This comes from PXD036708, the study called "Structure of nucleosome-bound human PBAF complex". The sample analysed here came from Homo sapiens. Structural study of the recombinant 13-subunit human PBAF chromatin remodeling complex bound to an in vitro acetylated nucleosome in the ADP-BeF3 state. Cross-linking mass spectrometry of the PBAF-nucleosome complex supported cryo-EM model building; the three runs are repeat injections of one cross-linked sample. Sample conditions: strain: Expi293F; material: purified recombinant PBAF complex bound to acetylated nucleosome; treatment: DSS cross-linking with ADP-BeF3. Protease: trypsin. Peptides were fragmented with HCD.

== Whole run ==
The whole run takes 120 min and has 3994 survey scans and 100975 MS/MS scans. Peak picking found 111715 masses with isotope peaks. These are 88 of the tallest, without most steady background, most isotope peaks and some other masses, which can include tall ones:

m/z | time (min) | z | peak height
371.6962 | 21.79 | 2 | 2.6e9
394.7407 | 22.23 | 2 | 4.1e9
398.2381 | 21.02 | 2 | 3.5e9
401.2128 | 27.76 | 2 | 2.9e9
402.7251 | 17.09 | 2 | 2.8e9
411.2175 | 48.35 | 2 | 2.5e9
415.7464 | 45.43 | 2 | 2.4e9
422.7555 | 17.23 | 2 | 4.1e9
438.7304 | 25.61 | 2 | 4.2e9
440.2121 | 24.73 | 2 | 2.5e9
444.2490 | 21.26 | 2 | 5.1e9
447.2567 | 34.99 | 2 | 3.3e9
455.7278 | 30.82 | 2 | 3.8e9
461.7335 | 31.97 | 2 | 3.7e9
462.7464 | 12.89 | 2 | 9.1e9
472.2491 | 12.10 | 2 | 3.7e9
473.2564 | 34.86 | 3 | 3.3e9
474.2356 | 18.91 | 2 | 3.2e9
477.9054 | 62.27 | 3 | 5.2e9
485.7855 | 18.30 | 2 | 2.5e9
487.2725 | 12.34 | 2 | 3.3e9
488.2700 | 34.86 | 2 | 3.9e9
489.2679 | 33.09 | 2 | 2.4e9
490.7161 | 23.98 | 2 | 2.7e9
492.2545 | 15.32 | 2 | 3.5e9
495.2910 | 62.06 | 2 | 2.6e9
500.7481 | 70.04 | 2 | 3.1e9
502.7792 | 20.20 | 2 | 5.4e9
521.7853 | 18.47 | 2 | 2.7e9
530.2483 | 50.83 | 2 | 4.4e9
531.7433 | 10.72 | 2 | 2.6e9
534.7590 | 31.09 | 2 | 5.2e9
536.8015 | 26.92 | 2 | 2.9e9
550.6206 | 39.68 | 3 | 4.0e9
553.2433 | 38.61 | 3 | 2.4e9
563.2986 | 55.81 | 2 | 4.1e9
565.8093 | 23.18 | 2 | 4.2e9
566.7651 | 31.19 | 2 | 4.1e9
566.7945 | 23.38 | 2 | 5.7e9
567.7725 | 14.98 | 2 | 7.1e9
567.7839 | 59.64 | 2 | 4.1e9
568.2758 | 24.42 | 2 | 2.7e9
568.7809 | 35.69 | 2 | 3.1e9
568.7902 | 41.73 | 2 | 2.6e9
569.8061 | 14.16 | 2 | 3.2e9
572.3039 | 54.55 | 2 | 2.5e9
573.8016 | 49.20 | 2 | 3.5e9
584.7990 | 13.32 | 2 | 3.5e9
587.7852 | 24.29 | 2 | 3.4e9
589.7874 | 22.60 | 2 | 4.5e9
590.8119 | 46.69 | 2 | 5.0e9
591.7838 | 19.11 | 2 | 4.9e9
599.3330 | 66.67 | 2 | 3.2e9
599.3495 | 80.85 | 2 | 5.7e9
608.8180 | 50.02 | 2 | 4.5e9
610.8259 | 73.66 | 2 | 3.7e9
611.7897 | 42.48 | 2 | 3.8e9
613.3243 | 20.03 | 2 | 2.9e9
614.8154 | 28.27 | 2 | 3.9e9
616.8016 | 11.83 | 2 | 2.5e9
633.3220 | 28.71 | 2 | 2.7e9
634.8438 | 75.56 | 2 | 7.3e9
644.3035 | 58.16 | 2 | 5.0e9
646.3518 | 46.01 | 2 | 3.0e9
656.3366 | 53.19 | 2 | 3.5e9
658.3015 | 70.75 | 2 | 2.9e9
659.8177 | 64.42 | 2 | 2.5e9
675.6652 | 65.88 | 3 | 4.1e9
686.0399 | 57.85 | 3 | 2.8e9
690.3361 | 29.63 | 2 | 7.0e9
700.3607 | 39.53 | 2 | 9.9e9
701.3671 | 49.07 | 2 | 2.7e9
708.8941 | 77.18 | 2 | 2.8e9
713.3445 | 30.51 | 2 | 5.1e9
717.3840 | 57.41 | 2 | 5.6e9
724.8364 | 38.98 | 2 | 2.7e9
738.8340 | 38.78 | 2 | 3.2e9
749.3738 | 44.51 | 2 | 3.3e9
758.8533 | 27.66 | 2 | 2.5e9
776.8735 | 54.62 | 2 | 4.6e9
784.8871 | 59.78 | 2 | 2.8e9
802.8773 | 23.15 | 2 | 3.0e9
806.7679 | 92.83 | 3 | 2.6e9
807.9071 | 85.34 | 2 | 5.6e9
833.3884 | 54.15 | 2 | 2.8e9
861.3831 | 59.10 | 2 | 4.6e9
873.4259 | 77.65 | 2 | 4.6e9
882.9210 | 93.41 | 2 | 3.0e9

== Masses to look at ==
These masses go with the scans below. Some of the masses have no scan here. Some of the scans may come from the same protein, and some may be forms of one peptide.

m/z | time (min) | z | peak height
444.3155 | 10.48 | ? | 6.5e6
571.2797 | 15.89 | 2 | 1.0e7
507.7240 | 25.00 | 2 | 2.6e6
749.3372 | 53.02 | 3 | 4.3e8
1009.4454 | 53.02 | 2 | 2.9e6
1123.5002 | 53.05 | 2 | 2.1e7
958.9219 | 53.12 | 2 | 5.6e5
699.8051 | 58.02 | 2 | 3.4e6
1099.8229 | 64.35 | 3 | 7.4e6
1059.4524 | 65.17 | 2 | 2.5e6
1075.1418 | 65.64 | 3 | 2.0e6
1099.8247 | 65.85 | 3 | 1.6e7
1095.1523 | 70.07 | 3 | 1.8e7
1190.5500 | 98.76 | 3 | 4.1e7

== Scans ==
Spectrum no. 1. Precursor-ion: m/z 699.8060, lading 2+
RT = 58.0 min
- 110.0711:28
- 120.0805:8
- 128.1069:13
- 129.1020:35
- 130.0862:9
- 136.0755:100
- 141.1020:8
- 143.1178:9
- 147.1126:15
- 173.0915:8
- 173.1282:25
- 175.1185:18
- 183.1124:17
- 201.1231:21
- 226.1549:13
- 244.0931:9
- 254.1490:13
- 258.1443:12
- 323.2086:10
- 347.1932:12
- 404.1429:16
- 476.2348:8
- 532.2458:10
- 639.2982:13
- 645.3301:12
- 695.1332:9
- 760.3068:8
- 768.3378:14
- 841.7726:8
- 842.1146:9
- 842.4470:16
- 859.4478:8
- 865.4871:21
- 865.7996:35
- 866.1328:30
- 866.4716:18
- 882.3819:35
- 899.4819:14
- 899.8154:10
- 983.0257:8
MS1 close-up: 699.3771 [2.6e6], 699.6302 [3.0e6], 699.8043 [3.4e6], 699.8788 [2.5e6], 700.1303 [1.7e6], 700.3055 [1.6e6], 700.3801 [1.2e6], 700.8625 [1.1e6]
Fragment matches: 147.1126 = y1 | 347.1932 = y3 | 476.2348 = y4 | 639.2982 = y5 | 768.3378 = y6 | 882.3819 = y7 | 404.1429 = b3 | 760.3068 = b6 | 129.1020 = y1-H2O | 130.0862 = y1-NH3 | 258.1443 = y2-H2O | 136.0755 = immonium Y
Candidate: (-17.03)-QEYLNEYEAEK [near certain]
From: SWI/SNF-related matrix-associated actin-dependent regulator of chromatin subfamily E member 1 (SMARCE1, Q969G3)

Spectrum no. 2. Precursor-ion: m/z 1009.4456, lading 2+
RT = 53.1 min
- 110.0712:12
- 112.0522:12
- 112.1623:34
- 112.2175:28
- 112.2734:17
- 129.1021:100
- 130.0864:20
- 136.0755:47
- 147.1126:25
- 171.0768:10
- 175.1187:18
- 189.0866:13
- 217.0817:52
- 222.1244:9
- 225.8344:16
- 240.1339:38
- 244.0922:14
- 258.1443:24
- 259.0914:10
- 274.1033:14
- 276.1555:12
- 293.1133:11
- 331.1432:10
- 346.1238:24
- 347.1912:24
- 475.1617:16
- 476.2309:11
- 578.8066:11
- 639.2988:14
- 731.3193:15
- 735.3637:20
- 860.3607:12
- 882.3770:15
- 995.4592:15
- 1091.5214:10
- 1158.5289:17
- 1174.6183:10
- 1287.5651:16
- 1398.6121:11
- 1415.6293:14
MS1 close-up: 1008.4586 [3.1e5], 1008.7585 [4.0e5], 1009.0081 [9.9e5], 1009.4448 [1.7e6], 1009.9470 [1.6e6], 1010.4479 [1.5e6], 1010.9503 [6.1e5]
Relative to scan 1, this peptide measures about 619.28 Da heavier. Recurring here: scan 1's y1, y3, y4, y5 and y7.
Fragment matches: 147.1126 = y1 | 276.1555 = y2 | 347.1912 = y3 | 476.2309 = y4 | 639.2988 = y5 | 882.3770 = y7 | 995.4592 = y8 | 1158.5289 = y9 | 1287.5651 = y10 | 1415.6293 = y11 | 217.0817 = b2 | 346.1238 = b3 | 475.1617 = b4 | 731.3193 = b6 | 860.3607 = b7 | 129.1021 = y1-H2O | 130.0864 = y1-NH3 | 258.1443 = y2-H2O | 1398.6121 = y11-NH3 | 189.0866 = a2 | 244.0922 = int NE | 259.0914 = int EE | 293.1133 = int EY | 136.0755 = immonium Y
Candidate: TDEEKQEYLNEYEAEK [near certain]
From: SWI/SNF-related matrix-associated actin-dependent regulator of chromatin subfamily E member 1 (SMARCE1, Q969G3)

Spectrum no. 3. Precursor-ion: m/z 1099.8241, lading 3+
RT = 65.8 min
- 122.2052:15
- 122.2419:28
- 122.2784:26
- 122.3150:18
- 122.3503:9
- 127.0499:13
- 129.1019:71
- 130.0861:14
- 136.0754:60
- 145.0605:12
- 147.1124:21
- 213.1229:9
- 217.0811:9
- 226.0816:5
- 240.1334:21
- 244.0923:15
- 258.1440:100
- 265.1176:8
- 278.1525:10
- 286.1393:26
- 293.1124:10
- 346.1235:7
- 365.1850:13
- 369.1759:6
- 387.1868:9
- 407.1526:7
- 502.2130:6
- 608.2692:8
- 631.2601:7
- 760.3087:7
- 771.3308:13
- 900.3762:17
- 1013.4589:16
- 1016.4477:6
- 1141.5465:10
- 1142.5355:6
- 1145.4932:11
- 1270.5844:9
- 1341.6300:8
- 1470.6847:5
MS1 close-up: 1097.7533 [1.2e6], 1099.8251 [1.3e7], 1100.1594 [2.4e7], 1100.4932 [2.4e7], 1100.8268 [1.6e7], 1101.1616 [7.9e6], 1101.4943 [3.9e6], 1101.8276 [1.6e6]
Fragment matches: 147.1124 = y1 | 278.1525 = y2 | 365.1850 = y3 | 608.2692 = y5 | 771.3308 = y6 | 900.3762 = y7 | 1013.4589 = y8 | 1141.5465 = y9 | 1270.5844 = y10 | 1341.6300 = y11 | 1470.6847 = y12 | 286.1393 = b2 | 387.1868 = b3 | 502.2130 = b4 | 631.2601 = b5 | 1016.4477 = b8 | 1145.4932 = b9 | 129.1019 = y1-H2O | 130.0861 = y1-NH3 | 369.1759 = b3-H2O | 145.0605 = a1 | 258.1440 = a2 | 217.0811 = int TD | 226.0816 = int NE-H2O | 244.0923 = int NE | 265.1176 = int EY-CO | 293.1124 = int EY | 346.1235 = int TDE | 407.1526 = int NEY | 136.0754 = immonium Y
Candidate: (+57.02)-DLTDEEKQEYLNEYEAEKIEYNESMK [likely]
From: SWI/SNF-related matrix-associated actin-dependent regulator of chromatin subfamily E member 1 (SMARCE1, Q969G3), if the peptide is right

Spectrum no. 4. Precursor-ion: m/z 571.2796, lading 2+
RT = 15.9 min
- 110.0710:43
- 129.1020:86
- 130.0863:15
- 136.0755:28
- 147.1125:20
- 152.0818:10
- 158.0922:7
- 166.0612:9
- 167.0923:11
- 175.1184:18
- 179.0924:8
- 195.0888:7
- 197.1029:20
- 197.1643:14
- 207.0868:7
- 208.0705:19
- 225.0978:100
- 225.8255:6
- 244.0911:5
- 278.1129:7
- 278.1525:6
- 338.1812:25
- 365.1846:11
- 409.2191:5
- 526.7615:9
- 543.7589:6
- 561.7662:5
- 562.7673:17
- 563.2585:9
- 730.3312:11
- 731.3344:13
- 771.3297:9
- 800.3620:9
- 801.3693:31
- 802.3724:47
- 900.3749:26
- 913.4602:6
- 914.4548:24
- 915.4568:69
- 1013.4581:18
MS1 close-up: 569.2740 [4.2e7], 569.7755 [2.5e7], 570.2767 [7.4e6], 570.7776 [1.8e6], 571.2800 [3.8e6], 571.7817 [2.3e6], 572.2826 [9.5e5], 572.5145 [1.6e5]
Fragment matches: 147.1125 = y1 | 278.1525 = y2 | 365.1846 = y3 | 771.3297 = y6 | 900.3749 = y7 | 1013.4581 = y8 | 129.1020 = y1-H2O | 130.0863 = y1-NH3 | 562.7673 = precursor-NH3++ | 136.0755 = immonium Y
Candidate: KIEYNESMK [near certain]
From: SWI/SNF-related matrix-associated actin-dependent regulator of chromatin subfamily E member 1 (SMARCE1, Q969G3)

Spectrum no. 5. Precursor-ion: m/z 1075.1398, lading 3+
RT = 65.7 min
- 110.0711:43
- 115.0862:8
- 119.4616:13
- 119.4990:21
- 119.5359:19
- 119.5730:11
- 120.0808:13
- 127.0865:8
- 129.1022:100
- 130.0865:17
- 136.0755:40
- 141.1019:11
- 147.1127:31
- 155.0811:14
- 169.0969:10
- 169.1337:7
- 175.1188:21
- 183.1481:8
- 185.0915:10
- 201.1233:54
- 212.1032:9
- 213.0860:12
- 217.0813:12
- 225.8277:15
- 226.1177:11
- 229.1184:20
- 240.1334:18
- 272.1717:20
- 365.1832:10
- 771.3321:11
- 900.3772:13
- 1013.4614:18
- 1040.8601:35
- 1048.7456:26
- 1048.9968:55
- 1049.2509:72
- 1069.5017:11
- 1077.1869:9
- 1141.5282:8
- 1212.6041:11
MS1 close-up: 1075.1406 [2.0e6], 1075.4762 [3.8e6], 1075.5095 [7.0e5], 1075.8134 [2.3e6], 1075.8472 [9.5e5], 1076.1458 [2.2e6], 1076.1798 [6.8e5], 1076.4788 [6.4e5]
Fragment matches: 147.1127 = y1 | 365.1832 = y3 | 771.3321 = y6 | 900.3772 = y7 | 1013.4614 = y8 | 229.1184 = b2 | 129.1022 = y1-H2O | 130.0865 = y1-NH3 | 201.1233 = a2 | 136.0755 = immonium Y
Candidate: DLTDEEKQEYLN(-17.03)EYEAEKIEYNESMK [long shot]; else DLTDEEKQ(-17.03)EYLNEYEAEKIEYNESMK [long shot]
These differ only in where the modification sits.
From: SWI/SNF-related matrix-associated actin-dependent regulator of chromatin subfamily E member 1 (SMARCE1, Q969G3), if the peptide is right

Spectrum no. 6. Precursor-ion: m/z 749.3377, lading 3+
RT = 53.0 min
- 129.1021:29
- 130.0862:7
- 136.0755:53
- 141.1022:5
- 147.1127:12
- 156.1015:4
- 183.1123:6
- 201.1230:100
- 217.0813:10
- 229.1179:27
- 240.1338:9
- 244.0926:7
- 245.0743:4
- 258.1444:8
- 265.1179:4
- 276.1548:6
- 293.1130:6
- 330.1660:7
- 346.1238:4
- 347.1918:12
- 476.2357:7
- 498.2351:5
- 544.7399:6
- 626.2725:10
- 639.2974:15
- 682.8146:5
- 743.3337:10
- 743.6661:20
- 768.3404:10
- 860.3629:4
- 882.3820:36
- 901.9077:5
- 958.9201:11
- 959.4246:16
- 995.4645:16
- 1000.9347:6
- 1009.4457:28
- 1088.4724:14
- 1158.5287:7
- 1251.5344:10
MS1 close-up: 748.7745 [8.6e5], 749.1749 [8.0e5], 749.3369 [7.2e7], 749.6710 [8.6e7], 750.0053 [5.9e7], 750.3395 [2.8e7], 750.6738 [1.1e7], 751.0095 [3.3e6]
Relative to scan 2, this peptide measures about 228.11 Da heavier. The two peak together, so the shorter may have broken off the longer in the ion source. The peaks in common include that scan's y1, y2, y3, y4, y5, y7, y8 and y9. Shifted by that mass: that scan's b6 to 959.4246 (b8 here), b7 to 1088.4724 (b9 here).
Fragment matches: 147.1127 = y1 | 276.1548 = y2 | 347.1918 = y3 | 476.2357 = y4 | 639.2974 = y5 | 768.3404 = y6 | 882.3820 = y7 | 995.4645 = y8 | 498.2351 = y8++ | 1158.5287 = y9 | 958.9201 = y15++ | 1009.4457 = y16++ | 229.1179 = b2 | 330.1660 = b3 | 959.4246 = b8 | 1088.4724 = b9 | 544.7399 = b9++ | 1251.5344 = b10 | 626.2725 = b10++ | 682.8146 = b11++ | 129.1021 = y1-H2O | 130.0862 = y1-NH3 | 258.1444 = y2-H2O | 1000.9347 = y16-NH3++ | 201.1230 = a2 | 743.3337 = precursor-H2O+++ | 743.6661 = precursor-NH3+++ | 217.0813 = int TD | 244.0926 = int NE | 245.0743 = int DE | 265.1179 = int EY-CO | 293.1130 = int EY | 346.1238 = int TDE | 136.0755 = immonium Y
Candidate: DLTDEEKQEYLNEYEAEK [near certain]
From: SWI/SNF-related matrix-associated actin-dependent regulator of chromatin subfamily E member 1 (SMARCE1, Q969G3)

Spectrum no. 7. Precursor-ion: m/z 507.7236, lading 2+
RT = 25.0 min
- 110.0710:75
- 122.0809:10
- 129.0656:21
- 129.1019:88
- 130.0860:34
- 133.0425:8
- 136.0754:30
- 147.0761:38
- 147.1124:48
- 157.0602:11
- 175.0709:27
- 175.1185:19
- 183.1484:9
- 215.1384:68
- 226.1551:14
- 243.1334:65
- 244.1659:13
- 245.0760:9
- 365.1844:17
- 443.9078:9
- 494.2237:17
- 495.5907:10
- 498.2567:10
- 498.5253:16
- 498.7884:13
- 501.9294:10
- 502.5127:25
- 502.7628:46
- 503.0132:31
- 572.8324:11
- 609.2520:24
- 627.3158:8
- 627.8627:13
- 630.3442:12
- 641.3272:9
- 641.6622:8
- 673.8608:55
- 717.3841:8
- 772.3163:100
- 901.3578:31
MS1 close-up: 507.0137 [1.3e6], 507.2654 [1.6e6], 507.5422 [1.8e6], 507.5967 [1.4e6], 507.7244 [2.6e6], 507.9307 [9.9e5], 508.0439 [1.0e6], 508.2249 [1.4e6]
Fragment matches: 147.1124 = y1 | 365.1844 = y3 | 494.2237 = y4 | 609.2520 = y5 | 772.3163 = y6 | 901.3578 = y7 | 243.1334 = b2 | 129.1019 = y1-H2O | 130.0860 = y1-NH3 | 215.1384 = a2 | 245.0760 = int N(+0.98)E | 136.0754 = immonium Y
Candidate: IEYN(+0.98)ESMK [near certain]
From: SWI/SNF-related matrix-associated actin-dependent regulator of chromatin subfamily E member 1 (SMARCE1, Q969G3)

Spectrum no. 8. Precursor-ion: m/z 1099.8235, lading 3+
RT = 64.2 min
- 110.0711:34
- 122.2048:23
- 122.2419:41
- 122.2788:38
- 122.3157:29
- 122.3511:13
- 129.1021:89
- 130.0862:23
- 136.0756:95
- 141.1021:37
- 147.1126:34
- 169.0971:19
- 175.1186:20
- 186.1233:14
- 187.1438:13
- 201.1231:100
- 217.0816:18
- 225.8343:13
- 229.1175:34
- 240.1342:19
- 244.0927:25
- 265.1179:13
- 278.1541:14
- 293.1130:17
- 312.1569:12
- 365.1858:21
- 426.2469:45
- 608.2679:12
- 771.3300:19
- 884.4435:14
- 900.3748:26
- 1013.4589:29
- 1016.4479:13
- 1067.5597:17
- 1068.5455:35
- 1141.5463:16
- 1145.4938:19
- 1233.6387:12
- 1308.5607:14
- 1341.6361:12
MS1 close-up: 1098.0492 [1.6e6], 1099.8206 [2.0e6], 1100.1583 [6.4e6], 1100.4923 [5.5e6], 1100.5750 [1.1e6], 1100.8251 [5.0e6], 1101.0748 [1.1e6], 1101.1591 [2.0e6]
Fragment matches: 147.1126 = y1 | 278.1541 = y2 | 365.1858 = y3 | 608.2679 = y5 | 771.3300 = y6 | 900.3748 = y7 | 1013.4589 = y8 | 1141.5463 = y9 | 1341.6361 = y11 | 229.1175 = b2 | 1016.4479 = b8 | 1145.4938 = b9 | 1308.5607 = b10 | 129.1021 = y1-H2O | 130.0862 = y1-NH3 | 312.1569 = b3-H2O | 201.1231 = a2 | 217.0816 = int TD | 244.0927 = int NE | 265.1179 = int EY-CO | 293.1130 = int EY | 136.0756 = immonium Y
Candidate: DLTDEEK(+57.02)QEYLNEYEAEKIEYNESMK [toss-up]; else DLTD(+57.02)EEKQEYLNEYEAEKIEYNESMK [long shot]; else DLTDE(+57.02)EKQEYLNEYEAEKIEYNESMK [long shot]; else DLTDEE(+57.02)KQEYLNEYEAEKIEYNESMK [long shot]
These differ only in where the modification sits.
From: SWI/SNF-related matrix-associated actin-dependent regulator of chromatin subfamily E member 1 (SMARCE1, Q969G3), if the peptide is right

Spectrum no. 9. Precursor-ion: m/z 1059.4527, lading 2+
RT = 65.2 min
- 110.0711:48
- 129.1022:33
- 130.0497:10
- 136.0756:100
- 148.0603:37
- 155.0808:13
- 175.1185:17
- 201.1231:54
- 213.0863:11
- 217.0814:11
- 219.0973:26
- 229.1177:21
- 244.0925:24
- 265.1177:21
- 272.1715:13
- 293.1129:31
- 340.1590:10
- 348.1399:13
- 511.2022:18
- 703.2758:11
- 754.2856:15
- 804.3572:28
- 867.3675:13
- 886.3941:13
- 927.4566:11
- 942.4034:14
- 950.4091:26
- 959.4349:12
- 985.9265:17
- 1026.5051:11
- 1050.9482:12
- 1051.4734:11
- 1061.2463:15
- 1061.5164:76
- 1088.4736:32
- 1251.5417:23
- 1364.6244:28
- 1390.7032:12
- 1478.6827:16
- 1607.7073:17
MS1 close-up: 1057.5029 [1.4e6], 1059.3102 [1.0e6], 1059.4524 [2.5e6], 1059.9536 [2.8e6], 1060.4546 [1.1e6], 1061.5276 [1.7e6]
Relative to scan 6, this peptide measures about 128.10 Da lighter. Recurring here: that scan's b2, b8, b9 and b10. Moved by the same mass: that scan's y2 to 148.0603 (y1 here), y3 to 219.0973 (y2 here), y4 to 348.1399 (y3 here), y5 to 511.2022 (y4 here), y7 to 754.2856 (y6 here).
Fragment matches: 148.0603 = y1 | 219.0973 = y2 | 348.1399 = y3 | 511.2022 = y4 | 754.2856 = y6 | 867.3675 = y7 | 229.1177 = b2 | 703.2758 = b6 | 959.4349 = b8 | 1088.4736 = b9 | 1251.5417 = b10 | 1364.6244 = b11 | 1607.7073 = b13 | 804.3572 = b13++ | 950.4091 = b15++ | 985.9265 = b16++ | 130.0497 = y1-H2O | 942.4034 = b8-NH3 | 201.1231 = a2 | 1050.9482 = precursor-NH3++ | 217.0814 = int TD | 244.0925 = int NE | 265.1177 = int EY-CO | 293.1129 = int EY | 136.0756 = immonium Y
Candidate: DLTDEEKQEYLNEYEAE [near certain]
From: SWI/SNF-related matrix-associated actin-dependent regulator of chromatin subfamily E member 1 (SMARCE1, Q969G3)

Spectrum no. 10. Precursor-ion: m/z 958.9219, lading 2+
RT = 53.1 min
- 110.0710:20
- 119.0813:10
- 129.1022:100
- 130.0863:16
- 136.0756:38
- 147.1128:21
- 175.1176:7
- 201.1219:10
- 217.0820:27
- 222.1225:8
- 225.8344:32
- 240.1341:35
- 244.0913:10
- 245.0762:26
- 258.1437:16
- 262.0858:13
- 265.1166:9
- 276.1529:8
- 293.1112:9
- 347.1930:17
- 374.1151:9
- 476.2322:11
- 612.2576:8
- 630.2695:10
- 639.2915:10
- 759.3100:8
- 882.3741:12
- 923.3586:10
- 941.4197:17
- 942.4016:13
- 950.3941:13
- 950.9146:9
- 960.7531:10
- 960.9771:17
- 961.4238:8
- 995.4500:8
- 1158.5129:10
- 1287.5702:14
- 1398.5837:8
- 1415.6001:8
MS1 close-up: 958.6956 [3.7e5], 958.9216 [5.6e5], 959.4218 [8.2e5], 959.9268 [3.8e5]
Relative to scan 2, the neutral mass is about 101.05 Da lighter. Recurring here: scan 2's y3, y4, y5, y7, y8, y9, y10 and y11. Shifted by that mass: that scan's b3 to 245.0762 (b2 here), b4 to 374.1151 (b3 here), b6 to 630.2695 (b5 here), b7 to 759.3100 (b6 here).
Fragment matches: 147.1128 = y1 | 276.1529 = y2 | 347.1930 = y3 | 476.2322 = y4 | 639.2915 = y5 | 882.3741 = y7 | 995.4500 = y8 | 1158.5129 = y9 | 1287.5702 = y10 | 1415.6001 = y11 | 245.0762 = b2 | 374.1151 = b3 | 630.2695 = b5 | 759.3100 = b6 | 129.1022 = y1-H2O | 130.0863 = y1-NH3 | 258.1437 = y2-H2O | 1398.5837 = y11-NH3 | 612.2576 = b5-H2O | 217.0820 = a2 | 950.3941 = precursor-NH3++ | 244.0913 = int NE | 265.1166 = int EY-CO | 293.1112 = int EY | 136.0756 = immonium Y
Candidate: DEEKQEYLNEYEAEK [near certain]
From: SWI/SNF-related matrix-associated actin-dependent regulator of chromatin subfamily E member 1 (SMARCE1, Q969G3)

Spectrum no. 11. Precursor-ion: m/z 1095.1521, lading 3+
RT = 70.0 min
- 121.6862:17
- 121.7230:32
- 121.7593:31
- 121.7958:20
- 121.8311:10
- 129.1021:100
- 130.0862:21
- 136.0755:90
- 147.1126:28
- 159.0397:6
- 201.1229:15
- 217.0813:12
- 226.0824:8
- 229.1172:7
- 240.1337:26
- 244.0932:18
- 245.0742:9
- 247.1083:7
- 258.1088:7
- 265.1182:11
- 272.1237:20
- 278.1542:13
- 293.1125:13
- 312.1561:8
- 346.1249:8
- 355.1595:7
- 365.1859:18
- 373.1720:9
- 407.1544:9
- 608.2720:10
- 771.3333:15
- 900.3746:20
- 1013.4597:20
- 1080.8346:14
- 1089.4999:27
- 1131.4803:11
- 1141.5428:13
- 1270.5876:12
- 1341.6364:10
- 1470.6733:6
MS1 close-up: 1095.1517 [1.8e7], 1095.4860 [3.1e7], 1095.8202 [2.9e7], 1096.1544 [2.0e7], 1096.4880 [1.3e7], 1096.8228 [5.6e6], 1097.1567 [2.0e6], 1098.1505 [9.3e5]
Relative to scan 4, the neutral mass is about 2141.89 Da heavier. The peaks in common include that scan's y1, y2, y3, y6, y7 and y8.
Fragment matches: 147.1126 = y1 | 278.1542 = y2 | 365.1859 = y3 | 608.2720 = y5 | 771.3333 = y6 | 900.3746 = y7 | 1013.4597 = y8 | 1141.5428 = y9 | 1270.5876 = y10 | 1341.6364 = y11 | 1470.6733 = y12 | 159.0397 = b1 | 272.1237 = b2 | 373.1720 = b3 | 1131.4803 = b9 | 129.1021 = y1-H2O | 130.0862 = y1-NH3 | 355.1595 = b3-H2O | 217.0813 = int TD | 226.0824 = int NE-H2O | 244.0932 = int NE | 245.0742 = int DE | 258.1088 = int QE | 265.1182 = int EY-CO | 293.1125 = int EY | 346.1249 = int TDE | 407.1544 = int NEY | 136.0755 = immonium Y
Candidate: (+43.01)-DLTDEEKQEYLNEYEAEKIEYNESMK [very likely]
From: SWI/SNF-related matrix-associated actin-dependent regulator of chromatin subfamily E member 1 (SMARCE1, Q969G3)

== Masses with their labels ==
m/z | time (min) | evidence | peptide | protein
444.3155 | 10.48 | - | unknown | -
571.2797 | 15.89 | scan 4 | KIEYNESMK | SMARCE1
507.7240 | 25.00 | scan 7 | IEYN(+0.98)ESMK | SMARCE1
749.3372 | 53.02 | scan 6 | DLTDEEKQEYLNEYEAEK | SMARCE1
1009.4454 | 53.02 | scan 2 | TDEEKQEYLNEYEAEK | SMARCE1
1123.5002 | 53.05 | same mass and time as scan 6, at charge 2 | DLTDEEKQEYLNEYEAEK | SMARCE1
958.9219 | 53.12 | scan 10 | DEEKQEYLNEYEAEK | SMARCE1
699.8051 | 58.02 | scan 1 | (-17.03)-QEYLNEYEAEK | SMARCE1
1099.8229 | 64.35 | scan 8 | DLTDEEK(+57.02)QEYLNEYEAEKIEYNESMK (only a guess) | SMARCE1, if the peptide is right
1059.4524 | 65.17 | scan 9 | DLTDEEKQEYLNEYEAE | SMARCE1
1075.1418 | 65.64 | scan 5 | DLTDEEKQEYLN(-17.03)EYEAEKIEYNESMK (only a guess) | SMARCE1, if the peptide is right
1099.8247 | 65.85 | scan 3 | (+57.02)-DLTDEEKQEYLNEYEAEKIEYNESMK (uncertain) | SMARCE1, if the peptide is right
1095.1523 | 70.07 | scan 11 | (+43.01)-DLTDEEKQEYLNEYEAEKIEYNESMK | SMARCE1
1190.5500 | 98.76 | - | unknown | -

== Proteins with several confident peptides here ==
- Scans 1, 2, 4, 6, 7, 9, 10 and 11: 8 peptides of SWI/SNF-related matrix-associated actin-dependent regulator of chromatin subfamily E member 1 (SMARCE1, Q969G3). These scans cover residues 106-131 of its 411 residues. Scans 3, 5 and 8 may belong here too.